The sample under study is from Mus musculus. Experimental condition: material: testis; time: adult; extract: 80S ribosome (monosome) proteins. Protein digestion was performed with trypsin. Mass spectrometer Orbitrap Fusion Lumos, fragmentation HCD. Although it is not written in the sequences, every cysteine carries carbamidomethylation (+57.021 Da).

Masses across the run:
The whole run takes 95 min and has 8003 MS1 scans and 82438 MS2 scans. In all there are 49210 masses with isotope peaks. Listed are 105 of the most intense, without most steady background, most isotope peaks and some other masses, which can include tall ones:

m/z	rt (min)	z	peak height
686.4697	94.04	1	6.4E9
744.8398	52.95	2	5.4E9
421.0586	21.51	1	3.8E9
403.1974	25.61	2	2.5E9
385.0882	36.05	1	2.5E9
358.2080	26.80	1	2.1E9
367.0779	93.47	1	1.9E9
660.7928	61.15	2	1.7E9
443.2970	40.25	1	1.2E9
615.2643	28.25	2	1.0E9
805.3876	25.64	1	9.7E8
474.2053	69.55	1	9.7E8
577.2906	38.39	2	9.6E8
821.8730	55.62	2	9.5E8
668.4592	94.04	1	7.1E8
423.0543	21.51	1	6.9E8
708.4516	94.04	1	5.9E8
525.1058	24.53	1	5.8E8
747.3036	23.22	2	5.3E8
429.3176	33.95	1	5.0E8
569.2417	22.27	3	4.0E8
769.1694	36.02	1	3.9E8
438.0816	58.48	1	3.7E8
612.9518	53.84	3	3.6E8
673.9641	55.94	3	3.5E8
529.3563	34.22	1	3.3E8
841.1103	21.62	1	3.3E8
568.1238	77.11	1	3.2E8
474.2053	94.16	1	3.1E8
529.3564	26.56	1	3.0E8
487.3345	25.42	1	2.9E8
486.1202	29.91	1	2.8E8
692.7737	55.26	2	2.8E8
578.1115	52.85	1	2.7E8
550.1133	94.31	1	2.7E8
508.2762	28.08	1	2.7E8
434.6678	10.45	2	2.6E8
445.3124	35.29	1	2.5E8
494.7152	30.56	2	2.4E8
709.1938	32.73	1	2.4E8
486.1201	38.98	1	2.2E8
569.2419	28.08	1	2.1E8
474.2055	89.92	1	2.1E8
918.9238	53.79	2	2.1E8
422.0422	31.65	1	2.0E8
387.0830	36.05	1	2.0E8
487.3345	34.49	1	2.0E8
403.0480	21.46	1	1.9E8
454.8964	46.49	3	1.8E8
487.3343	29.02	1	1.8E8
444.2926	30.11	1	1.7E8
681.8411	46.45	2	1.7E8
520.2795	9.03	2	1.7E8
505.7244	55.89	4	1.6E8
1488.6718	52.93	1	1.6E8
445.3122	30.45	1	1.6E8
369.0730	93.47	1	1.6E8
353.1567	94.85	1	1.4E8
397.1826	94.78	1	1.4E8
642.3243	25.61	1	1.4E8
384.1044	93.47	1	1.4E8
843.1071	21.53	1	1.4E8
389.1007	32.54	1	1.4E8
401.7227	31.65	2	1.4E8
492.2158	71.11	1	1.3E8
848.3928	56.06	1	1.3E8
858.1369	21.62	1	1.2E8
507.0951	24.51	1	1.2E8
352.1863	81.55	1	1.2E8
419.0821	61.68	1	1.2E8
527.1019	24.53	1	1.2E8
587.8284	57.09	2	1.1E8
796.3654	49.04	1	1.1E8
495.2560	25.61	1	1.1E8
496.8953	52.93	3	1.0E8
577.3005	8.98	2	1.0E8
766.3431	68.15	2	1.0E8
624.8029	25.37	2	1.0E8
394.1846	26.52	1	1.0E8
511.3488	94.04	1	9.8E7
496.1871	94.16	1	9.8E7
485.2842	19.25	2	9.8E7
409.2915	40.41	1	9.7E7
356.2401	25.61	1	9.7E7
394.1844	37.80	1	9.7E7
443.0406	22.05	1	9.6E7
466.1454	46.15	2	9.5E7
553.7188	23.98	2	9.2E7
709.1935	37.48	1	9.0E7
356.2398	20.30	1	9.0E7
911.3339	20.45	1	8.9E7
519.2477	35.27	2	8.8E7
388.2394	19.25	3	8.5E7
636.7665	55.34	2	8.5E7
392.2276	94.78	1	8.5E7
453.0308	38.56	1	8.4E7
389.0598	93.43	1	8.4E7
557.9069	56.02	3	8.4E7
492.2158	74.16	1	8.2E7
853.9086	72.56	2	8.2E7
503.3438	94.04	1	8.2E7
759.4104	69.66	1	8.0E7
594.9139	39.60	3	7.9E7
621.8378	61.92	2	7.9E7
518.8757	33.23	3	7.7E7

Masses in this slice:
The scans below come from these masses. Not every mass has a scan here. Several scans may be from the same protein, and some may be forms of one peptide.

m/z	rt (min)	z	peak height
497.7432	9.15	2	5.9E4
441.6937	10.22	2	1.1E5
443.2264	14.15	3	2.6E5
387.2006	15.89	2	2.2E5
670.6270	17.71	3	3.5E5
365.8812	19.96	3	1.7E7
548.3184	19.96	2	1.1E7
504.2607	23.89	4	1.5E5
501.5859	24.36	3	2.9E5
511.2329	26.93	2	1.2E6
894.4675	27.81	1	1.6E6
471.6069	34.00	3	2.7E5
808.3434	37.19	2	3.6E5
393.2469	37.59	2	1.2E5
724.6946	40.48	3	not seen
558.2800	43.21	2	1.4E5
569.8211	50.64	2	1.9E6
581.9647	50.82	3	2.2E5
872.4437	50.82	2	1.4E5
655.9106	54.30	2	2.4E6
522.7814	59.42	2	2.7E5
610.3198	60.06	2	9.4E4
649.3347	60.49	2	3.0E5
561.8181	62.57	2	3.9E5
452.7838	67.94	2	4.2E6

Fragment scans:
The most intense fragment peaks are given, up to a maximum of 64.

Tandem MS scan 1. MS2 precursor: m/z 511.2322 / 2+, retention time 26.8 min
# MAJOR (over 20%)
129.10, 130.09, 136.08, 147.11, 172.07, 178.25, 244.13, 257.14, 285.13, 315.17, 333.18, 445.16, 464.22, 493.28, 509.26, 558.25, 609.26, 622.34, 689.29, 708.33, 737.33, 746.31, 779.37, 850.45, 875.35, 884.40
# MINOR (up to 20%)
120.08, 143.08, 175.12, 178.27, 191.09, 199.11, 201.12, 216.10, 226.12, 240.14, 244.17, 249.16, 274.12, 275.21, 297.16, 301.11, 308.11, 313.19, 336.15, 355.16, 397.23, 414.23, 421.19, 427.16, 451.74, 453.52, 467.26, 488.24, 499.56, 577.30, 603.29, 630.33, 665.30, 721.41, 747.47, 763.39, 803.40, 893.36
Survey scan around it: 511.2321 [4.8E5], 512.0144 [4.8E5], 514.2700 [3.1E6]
Proposed sequence: HFCLMGEK
Confidence: secure, 99%
Explained peaks:
884.40: y7
129.10: y1-H2O
737.33: y6
147.11: y1
285.13: b2
257.14: a2
130.09: y1-NH3
333.18: y3
315.17: y3-H2O
464.22: y4
558.25: b4
875.35: b7
689.29: b5
746.31: b6
445.16: b3
577.30: y5
336.15: b5-H2O^2
274.12: int. CL
308.11: int. FC
427.16: b3-H2O
421.19: int. FCL
120.08: immonium F

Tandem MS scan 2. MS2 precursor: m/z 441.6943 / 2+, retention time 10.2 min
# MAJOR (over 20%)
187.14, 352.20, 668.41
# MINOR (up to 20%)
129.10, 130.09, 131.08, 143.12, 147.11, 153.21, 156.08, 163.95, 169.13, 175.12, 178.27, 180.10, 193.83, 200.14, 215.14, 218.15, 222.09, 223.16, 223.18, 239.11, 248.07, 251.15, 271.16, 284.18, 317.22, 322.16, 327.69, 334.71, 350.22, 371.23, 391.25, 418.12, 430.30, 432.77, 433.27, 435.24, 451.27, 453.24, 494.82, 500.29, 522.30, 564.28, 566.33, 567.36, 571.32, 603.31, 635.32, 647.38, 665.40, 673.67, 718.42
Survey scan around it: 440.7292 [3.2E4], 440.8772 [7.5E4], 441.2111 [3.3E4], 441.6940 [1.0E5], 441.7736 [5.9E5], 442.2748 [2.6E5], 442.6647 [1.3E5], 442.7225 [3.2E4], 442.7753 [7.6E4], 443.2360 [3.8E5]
Proposed sequence: SCAEIM(+15.99)R
Confidence: probable, 90%
Explained peaks:
571.32: y5-CH4SO
635.32: y5
175.12: y1
435.24: y3
248.07: b2
564.28: y4
322.16: y2

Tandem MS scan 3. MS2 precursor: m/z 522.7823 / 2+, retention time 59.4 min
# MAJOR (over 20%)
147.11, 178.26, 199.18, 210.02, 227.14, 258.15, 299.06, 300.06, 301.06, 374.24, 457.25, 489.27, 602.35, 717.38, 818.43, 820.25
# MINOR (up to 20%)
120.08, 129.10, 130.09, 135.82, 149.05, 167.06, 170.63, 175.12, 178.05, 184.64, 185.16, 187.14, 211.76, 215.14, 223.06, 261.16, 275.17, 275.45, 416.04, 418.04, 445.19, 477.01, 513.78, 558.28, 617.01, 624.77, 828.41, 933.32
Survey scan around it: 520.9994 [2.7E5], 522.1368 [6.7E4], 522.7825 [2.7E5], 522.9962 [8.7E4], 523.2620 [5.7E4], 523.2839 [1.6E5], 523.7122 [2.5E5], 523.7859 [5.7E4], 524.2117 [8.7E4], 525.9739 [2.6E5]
Proposed sequence: (+42.01)-ALTDIDVQK
Confidence: secure, 99%
Explained peaks:
818.43: y7
717.38: y6
227.14: b2
602.35: y5
258.15: y2-NH3
457.25: y8-H2O^2
147.11: y1
489.27: y4
374.24: y3
275.17: y2
187.14: int. LT-CO
513.78: precursor-H2O^2
129.10: y1-H2O
215.14: int. LT
130.09: y1-NH3

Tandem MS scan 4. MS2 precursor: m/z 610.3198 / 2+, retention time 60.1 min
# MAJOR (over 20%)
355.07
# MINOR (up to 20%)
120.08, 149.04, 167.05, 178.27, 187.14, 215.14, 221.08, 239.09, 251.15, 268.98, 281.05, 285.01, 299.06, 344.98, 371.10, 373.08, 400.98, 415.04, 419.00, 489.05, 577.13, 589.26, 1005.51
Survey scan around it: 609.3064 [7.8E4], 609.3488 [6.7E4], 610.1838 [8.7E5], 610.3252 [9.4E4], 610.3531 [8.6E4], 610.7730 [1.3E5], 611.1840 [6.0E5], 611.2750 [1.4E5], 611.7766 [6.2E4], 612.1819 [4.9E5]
Proposed sequence: TLASAVACLEGK
Confidence: uncertain, 60%
Next best: something else (uncertain, 40%)
Explained peaks:
187.14: a2
1005.51: y10
589.26: y5-NH3
215.14: b2

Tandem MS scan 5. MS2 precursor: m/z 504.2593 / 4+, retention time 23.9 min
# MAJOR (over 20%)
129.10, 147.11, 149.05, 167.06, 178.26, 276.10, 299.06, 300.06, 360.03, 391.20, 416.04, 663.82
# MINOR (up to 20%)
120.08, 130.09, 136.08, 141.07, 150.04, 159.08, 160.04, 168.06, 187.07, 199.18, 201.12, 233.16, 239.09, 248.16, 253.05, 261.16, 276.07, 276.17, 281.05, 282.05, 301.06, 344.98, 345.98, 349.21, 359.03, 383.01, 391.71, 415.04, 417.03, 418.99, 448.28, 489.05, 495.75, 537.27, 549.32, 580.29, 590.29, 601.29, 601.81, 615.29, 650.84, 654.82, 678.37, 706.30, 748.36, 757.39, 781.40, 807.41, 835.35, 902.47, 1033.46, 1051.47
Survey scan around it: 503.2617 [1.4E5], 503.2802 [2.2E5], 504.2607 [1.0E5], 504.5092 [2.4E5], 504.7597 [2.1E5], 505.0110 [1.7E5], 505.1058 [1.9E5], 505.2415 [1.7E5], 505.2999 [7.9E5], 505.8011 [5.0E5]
Proposed sequence: FKSDHVVGAGNPEREPFK
Confidence: probable, 90%
Explained peaks:
129.10: y1-H2O
147.11: y1
650.84: y12^2
601.29: y11^2
580.29: y16^3
120.08: immonium F
615.29: b5
537.27: y9^2
130.09: y1-NH3
276.17: b2
902.47: y7
Apparently also in the isolation window: GEFKDEEETVTTK, 3+, precursor 504.91. Ions: b2 187.07, y2 248.16, y3 349.21, y4 448.28, y5 549.32, y6 678.37, y7 807.41, b7 835.35

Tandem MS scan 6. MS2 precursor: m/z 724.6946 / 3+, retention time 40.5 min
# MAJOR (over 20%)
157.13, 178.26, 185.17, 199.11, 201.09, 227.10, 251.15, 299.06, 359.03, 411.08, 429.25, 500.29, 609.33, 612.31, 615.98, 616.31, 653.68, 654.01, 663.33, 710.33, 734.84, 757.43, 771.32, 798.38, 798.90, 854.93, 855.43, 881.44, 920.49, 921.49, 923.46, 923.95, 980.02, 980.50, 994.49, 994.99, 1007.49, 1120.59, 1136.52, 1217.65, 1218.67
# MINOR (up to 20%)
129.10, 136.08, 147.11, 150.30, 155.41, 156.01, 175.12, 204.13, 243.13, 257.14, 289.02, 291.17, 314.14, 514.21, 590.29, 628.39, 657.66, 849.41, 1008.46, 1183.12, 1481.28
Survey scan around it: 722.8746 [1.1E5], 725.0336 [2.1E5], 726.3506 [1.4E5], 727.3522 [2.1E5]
Proposed sequence: ALPESAEEQPSLYEKAPQGK
Confidence: secure, 99%
Explained peaks:
663.33: y18^3
1217.65: y11
157.13: a2
881.44: y16^2
994.99: y18^2 iso1
609.33: y11^2
429.25: y4
500.29: y5
994.49: y18^2
920.49: y8
757.43: y7
1120.59: y10
204.13: y2
628.39: y6
314.14: int. PES
147.11: y1
129.10: y1-H2O
590.29: int. PSLYE
136.08: immonium Y

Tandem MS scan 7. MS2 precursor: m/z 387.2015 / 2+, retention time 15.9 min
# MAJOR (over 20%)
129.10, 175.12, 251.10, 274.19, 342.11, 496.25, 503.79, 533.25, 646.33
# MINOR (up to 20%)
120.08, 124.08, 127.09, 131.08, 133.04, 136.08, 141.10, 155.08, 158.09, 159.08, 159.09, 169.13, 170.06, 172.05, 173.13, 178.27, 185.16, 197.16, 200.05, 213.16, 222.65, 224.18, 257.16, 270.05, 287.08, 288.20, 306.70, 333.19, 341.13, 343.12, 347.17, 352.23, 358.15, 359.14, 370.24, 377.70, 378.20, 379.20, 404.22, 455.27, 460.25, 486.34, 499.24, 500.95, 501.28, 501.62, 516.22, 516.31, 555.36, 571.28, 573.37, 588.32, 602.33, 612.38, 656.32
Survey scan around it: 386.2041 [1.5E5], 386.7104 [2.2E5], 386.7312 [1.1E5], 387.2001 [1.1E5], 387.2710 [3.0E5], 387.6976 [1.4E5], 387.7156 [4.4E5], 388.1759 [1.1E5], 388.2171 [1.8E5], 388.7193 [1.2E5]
Proposed sequence: not identified

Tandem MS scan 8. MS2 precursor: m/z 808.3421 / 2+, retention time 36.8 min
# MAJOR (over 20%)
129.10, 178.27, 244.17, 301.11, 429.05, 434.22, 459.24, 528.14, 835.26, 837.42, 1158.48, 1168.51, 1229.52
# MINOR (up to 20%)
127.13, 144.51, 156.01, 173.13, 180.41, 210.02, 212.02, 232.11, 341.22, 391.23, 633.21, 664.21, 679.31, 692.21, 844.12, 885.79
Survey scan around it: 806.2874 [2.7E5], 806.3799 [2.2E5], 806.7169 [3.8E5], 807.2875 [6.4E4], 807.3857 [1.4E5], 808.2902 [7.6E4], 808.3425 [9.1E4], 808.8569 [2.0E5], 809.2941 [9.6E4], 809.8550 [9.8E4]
Proposed sequence: GDQFGNCGSSSQFPK
Confidence: probable, 90%
Explained peaks:
129.10: y1-H2O
244.17: y2
1168.51: y11
301.11: b3
837.42: y8
391.23: y3

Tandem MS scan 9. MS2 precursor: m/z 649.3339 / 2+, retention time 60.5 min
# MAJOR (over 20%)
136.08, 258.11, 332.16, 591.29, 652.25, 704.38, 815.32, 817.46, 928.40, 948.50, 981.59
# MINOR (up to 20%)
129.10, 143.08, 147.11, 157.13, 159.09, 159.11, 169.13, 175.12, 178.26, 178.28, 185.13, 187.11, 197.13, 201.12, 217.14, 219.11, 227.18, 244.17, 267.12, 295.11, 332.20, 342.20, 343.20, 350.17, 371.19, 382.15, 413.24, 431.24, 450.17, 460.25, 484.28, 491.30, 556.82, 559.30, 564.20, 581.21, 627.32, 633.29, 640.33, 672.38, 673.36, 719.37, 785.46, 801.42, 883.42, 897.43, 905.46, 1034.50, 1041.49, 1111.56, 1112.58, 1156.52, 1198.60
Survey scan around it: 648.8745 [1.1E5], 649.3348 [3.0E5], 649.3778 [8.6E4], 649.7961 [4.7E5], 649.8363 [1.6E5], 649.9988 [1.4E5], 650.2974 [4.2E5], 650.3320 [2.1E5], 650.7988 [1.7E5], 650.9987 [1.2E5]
Proposed sequence: VSYMLLMQGQK
Confidence: secure, 99%
Explained peaks:
817.46: y7
136.08: immonium Y
948.50: y8
704.38: y6
591.29: y5
350.17: b3
1198.60: y10
460.25: y4
1111.56: y9
159.11: a2
129.10: y1-H2O
147.11: y1
187.11: b2
332.20: y3
382.15: int. SYM
640.33: precursor-H2O^2
Apparently also in the isolation window: ALMPVLLQGQAR, 2+, precursor 648.87. Ions: y1 175.12, b2 185.13, y4 431.24, y5 559.30, y6 672.38, y7 785.46, y9 981.59

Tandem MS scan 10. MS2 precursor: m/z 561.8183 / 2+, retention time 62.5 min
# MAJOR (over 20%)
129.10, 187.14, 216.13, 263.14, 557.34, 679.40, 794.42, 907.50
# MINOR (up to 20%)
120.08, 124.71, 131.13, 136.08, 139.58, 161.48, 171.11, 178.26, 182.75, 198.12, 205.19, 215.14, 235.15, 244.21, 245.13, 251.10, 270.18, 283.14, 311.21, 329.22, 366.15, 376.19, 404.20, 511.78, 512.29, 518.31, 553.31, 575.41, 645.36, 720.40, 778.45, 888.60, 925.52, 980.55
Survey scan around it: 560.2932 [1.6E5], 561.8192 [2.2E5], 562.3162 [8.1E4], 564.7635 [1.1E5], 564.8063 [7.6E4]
Proposed sequence: KSIFQKSER
Confidence: favoured, 65%
Next best: something else (outside chance, 35%)
Explained peaks:
907.50: y7
794.42: y6
216.13: b2
329.22: b3
311.21: b3-H2O
198.12: b2-H2O
553.31: precursor-NH3^2
120.08: immonium F

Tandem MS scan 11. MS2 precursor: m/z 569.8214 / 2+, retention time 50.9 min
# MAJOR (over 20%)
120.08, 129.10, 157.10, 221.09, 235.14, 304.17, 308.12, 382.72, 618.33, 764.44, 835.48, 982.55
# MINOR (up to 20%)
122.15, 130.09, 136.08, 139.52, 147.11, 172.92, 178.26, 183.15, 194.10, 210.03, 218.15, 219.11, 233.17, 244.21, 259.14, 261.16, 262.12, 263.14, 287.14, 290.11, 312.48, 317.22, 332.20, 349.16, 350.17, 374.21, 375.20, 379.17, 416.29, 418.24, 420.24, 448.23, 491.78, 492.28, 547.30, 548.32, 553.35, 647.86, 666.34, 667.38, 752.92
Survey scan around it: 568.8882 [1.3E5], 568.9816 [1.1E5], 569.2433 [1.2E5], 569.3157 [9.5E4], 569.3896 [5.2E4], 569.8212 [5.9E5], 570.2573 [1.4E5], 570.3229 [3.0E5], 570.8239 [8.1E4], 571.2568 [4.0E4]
Proposed sequence: (+43.01)-IFAPNHVVAK
Confidence: probable, 85%
Next best: something else (outside chance, 15%)
Explained peaks:
764.44: y7
304.17: b2
129.10: a1
382.72: y7^2
835.48: y8
157.10: b1
120.08: immonium F
982.55: y9
618.33: int. PNHVVA
418.24: y8^2
547.30: int. PNHVV
448.23: int. PNHV
218.15: y2
491.78: y9^2
147.11: y1
375.20: b3
667.38: y6
349.16: int. PNH
553.35: y5
317.22: y3
374.21: y7-NH3^2
416.29: y4
130.09: y1-NH3
219.11: int. FA

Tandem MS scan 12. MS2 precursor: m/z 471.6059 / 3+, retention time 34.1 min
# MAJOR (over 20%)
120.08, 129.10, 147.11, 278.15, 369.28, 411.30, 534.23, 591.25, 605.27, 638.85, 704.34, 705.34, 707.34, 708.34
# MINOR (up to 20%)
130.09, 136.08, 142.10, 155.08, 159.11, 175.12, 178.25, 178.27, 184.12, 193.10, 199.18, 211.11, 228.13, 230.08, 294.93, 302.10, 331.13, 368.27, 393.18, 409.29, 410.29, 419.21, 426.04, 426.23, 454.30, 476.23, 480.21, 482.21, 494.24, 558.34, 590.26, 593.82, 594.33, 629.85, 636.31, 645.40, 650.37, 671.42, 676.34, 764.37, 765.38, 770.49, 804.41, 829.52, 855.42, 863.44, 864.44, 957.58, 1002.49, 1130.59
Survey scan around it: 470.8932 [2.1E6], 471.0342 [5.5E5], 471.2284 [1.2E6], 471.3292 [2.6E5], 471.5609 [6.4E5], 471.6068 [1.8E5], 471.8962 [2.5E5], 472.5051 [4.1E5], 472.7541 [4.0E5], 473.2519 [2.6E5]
Proposed sequence: IINDGAAILKQEK
Confidence: probable, 90%
Explained peaks:
129.10: y1-H2O
147.11: y1
593.82: y11^2
199.18: a2
130.09: y1-NH3
829.52: y7
650.37: y12^2
957.58: y9
645.40: y5

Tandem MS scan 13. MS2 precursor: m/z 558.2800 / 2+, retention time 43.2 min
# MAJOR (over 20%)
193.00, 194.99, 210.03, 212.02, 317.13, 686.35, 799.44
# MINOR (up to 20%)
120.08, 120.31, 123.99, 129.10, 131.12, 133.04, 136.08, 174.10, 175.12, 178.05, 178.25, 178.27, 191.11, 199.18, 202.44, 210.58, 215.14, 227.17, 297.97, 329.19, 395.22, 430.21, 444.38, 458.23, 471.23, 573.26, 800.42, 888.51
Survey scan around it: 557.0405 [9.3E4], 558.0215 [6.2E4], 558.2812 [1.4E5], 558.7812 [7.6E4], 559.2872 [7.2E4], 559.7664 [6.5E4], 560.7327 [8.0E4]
Proposed sequence: GVCLLDEPGR
Confidence: secure, 99%
Explained peaks:
686.35: y6
799.44: y7
317.13: b3
573.26: y5
129.10: a2
329.19: y3
458.23: y4
133.04: immonium C(cam)
471.23: y8-H2O^2
175.12: y1
430.21: b4

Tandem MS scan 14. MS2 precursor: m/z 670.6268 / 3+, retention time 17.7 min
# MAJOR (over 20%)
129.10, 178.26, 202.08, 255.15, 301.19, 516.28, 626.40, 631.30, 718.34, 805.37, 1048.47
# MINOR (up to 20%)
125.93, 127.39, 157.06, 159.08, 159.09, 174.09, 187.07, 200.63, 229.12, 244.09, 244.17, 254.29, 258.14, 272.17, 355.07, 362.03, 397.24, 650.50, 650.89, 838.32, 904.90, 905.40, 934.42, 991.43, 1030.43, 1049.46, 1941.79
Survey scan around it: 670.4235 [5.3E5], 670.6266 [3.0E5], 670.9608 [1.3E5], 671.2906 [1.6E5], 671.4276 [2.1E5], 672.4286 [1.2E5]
Proposed sequence: NSWKSETEGGESSDSQGPK
Confidence: secure, 99%
Explained peaks:
805.37: y8
718.34: y7
631.30: y6
301.19: y3
516.28: y5
129.10: y1-H2O
202.08: b2
159.09: immonium W
934.42: y9
244.17: y2
187.07: int. EG
905.40: y17^2 iso1
991.43: y10
244.09: int. EGG
174.09: a2
904.90: y17^2
159.08: int. EG-CO

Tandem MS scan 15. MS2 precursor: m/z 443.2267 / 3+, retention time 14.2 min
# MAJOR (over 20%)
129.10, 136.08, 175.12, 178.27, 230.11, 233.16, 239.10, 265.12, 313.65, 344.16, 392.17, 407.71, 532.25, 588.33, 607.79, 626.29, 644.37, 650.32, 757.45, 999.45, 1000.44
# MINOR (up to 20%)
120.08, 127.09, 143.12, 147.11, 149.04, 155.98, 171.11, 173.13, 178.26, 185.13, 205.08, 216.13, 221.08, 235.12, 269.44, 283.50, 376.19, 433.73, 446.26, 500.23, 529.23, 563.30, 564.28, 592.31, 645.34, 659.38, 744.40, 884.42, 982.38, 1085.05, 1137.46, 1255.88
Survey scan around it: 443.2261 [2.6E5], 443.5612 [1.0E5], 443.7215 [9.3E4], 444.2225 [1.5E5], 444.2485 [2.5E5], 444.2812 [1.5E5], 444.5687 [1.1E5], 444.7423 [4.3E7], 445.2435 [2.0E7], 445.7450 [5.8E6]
Proposed sequence: LSKDAYSEMKR
Confidence: secure, 98%
Explained peaks:
175.12: y1
999.45: y8
136.08: immonium Y
607.79: y10^2
650.32: y5
564.28: y9^2
563.30: y4
884.42: y7
500.23: y8^2
173.13: a2

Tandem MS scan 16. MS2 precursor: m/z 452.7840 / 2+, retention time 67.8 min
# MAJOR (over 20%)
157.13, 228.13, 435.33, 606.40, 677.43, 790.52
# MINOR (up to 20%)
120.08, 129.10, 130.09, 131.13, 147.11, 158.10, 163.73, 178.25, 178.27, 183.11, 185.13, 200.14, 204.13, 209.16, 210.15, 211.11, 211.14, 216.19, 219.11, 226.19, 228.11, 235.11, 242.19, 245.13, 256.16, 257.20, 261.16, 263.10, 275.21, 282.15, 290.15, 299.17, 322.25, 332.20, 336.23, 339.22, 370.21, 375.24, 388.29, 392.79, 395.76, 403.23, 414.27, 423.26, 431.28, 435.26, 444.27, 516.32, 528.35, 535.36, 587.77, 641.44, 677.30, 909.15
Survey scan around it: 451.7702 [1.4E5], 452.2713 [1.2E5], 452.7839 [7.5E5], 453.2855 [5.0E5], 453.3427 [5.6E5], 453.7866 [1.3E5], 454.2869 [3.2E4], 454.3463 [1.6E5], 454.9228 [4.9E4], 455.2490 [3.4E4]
Proposed sequence: (+43.01)-ALAAFLKK
Confidence: probable, 85%
Next best: something else (outside chance, 15%)
Explained peaks:
677.43: y6
606.40: y5
228.13: b2
157.13: int. LA-CO
790.52: y7
535.36: y4
275.21: y2
185.13: int. LA
290.15: int. AAF
299.17: b3
129.10: y1-H2O
395.76: y7^2
242.19: int. LK
403.23: int. LAAF
147.11: y1
444.27: precursor-NH3^2
339.22: y6^2
370.21: b4
388.29: y3
200.14: a2
256.16: int. LAA
219.11: int. AF
257.20: y2-H2O
120.08: immonium F
130.09: y1-NH3
332.20: int. AFL
261.16: int. FL

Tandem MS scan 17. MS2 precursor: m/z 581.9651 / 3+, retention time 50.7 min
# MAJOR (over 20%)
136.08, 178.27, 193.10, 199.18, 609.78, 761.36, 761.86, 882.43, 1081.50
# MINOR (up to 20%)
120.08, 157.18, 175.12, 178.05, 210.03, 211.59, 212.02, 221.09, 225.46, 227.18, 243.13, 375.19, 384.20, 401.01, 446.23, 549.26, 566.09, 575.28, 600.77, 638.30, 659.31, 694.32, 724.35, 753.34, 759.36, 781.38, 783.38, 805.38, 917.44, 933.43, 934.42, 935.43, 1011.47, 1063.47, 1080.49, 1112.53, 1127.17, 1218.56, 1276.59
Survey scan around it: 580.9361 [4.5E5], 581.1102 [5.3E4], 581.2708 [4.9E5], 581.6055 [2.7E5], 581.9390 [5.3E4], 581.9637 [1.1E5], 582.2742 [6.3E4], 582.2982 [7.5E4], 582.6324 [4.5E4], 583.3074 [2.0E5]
Proposed sequence: LLLEYTETGYEEKR
Confidence: secure, 99%
Explained peaks:
136.08: immonium Y
199.18: a2
882.43: y7
638.30: y10^2
1112.53: y9
781.38: y6
227.18: b2
175.12: y1
759.36: y12^2
1011.47: y8
724.35: y5

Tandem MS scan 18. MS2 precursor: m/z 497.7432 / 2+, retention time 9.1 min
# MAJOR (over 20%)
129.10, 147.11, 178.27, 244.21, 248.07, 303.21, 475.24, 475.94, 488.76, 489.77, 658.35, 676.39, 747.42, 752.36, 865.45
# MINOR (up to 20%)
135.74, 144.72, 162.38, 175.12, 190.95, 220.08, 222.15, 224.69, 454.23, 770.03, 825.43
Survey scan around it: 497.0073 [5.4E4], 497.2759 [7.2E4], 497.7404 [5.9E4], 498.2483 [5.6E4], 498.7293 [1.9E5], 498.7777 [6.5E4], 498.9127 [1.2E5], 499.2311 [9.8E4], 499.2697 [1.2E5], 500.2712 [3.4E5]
Proposed sequence: SCAEIMRK
Confidence: secure, 98%
Explained peaks:
129.10: y1-H2O
747.42: y6
147.11: y1
303.21: y2
248.07: b2
220.08: a2

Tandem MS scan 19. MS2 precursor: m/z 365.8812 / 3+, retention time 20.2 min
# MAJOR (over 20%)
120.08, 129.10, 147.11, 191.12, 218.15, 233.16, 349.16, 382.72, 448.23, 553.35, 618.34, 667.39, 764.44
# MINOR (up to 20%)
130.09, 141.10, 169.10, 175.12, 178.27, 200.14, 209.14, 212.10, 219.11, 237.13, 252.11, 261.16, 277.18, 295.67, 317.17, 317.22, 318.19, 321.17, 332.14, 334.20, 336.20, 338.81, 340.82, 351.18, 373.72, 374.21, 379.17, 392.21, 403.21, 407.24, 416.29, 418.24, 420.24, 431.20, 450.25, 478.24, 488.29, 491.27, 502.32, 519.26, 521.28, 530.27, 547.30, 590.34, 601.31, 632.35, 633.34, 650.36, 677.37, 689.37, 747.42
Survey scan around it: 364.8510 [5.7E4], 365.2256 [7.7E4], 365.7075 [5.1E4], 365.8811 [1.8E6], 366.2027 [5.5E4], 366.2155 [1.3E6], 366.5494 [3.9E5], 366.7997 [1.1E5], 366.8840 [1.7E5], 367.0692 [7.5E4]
Relative to scan 11, the neutral mass is about 43.01 Da lighter. Shared peaks include scan 11's y2, y3, y4, y5, y6, y7, y7^2 and y8^2. Moved by the same mass: scan 11's b2 to 261.16.
Proposed sequence: IFAPNHVVAK
Confidence: secure, 99%
Explained peaks:
120.08: immonium F
382.72: y7^2
191.12: int. FA-CO
233.16: a2
764.44: y7
218.15: y2
448.23: int. PNHV
147.11: y1
349.16: int. PNH
129.10: y1-H2O
667.39: y6
553.35: y5
618.34: int. PNHVVA
547.30: int. PNHVV
418.24: y8^2
130.09: y1-NH3
374.21: y7-NH3^2
317.22: y3
416.29: y4
351.18: int. NHV
200.14: y2-H2O
219.11: int. FA
261.16: b2
212.10: int. PN
334.20: y6^2
450.25: int. NHVV
237.13: int. HV
252.11: int. NH
141.10: int. AP-CO
336.20: int. HVV
209.14: int. HV-CO
169.10: int. AP
407.24: int. HVVA
747.42: y7-NH3
650.36: y6-NH3
277.18: y5^2

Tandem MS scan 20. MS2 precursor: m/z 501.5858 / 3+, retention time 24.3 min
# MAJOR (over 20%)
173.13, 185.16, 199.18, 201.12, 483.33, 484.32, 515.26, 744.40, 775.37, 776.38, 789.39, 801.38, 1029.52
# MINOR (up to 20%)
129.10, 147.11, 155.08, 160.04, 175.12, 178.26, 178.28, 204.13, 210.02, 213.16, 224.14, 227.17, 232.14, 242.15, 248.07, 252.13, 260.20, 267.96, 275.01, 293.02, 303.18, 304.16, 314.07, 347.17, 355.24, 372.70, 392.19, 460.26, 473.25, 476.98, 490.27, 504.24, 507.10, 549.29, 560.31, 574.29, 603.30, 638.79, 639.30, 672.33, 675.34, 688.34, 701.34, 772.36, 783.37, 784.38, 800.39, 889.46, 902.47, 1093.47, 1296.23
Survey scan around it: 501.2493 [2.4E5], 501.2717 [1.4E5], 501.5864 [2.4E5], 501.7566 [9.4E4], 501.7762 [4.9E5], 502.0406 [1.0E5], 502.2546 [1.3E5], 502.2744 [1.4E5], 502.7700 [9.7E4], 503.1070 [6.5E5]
Proposed sequence: LISCPGMPSKEQR
Confidence: secure, 99%
Explained peaks:
199.18: a2
515.26: y9^2
744.40: y6
1029.52: y9
227.17: b2
638.79: y11^2
175.12: y1
372.70: y6^2
303.18: y2
560.31: y4

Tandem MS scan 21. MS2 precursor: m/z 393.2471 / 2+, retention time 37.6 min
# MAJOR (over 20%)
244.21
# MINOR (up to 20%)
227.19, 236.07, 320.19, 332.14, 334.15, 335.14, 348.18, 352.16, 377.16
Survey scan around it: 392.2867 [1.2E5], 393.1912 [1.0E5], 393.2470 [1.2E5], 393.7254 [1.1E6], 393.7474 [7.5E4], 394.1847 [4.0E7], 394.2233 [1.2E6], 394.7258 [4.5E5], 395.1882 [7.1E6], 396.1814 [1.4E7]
Proposed sequence: SLPSIIR
Confidence: outside chance, 30%
Next best: SLPSILR (outside chance, 30%); something else (uncertain, 40%)
Explained peaks, taking the likeliest candidate: no ion series assigned

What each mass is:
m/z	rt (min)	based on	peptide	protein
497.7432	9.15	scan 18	SCAEIMRK	Cypt12
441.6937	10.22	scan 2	SCAEIM(+15.99)R	Cypt12
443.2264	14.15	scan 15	LSKDAYSEMKR	Tmem35a
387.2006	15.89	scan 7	unknown	-
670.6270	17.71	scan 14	NSWKSETEGGESSDSQGPK	Ddx4
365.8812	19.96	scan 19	IFAPNHVVAK	Rpl18a
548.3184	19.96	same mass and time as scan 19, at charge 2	IFAPNHVVAK	Rpl18a
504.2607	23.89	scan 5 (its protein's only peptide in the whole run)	FKSDHVVGAGNPEREPFK	Dmrtb1 (rests on one peptide)
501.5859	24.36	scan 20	LISCPGMPSKEQR	Ddx4
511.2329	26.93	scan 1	HFCLMGEK	Adam1b (or a close relative)
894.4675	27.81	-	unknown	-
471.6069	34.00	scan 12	IINDGAAILKQEK	Ppp3cc
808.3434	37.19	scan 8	GDQFGNCGSSSQFPK	Adam1b
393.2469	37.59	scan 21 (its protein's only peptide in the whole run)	SLPSIIR (only a guess)	C5ar1 (or a close relative), if the peptide is right (rests on one peptide)
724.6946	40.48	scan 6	ALPESAEEQPSLYEKAPQGK	Tmem35a
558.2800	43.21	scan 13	GVCLLDEPGR	Adam1b
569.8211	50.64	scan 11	(+43.01)-IFAPNHVVAK	Rpl18a
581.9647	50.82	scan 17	LLLEYTETGYEEKR	Gstm6
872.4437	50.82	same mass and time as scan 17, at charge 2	LLLEYTETGYEEKR	Gstm6
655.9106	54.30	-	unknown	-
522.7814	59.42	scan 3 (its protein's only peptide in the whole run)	(+42.01)-ALTDIDVQK	Atp6v1e2 (rests on one peptide)
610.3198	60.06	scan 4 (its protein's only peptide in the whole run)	TLASAVACLEGK (uncertain)	Brap, if the peptide is right (rests on one peptide)
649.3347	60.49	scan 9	VSYMLLMQGQK	Adam1b (or a close relative)
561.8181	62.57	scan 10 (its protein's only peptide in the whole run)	KSIFQKSER (uncertain)	Adarb1, if the peptide is right (rests on one peptide)
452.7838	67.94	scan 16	(+43.01)-ALAAFLKK	Rps19

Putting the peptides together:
- Scans 1, 8, 9 and 13: 4 peptides of Disintegrin and metalloproteinase domain-containing protein 1b (Adam1b, Q8R534). These scans cover residues 63-73, 359-366, 390-399 and 535-549 of its 806 residues. 2 of the peptides could also come from a close relative.
- Scans 2 and 18: 2 peptides of Cysteine-rich perinuclear theca 12 (Cypt12, Q9DAR6). These scans cover residues 48-55 of its 119 residues.
- Scans 6 and 15: 2 peptides of Novel acetylcholine receptor chaperone (Tmem35a, Q9D328). These scans cover residues 32-42 and 144-163 of its 167 residues.
- Scans 14 and 20: 2 peptides of ATP-dependent RNA helicase DDX4 (Ddx4, Q61496). These scans cover residues 198-216 and 436-448 of its 702 residues.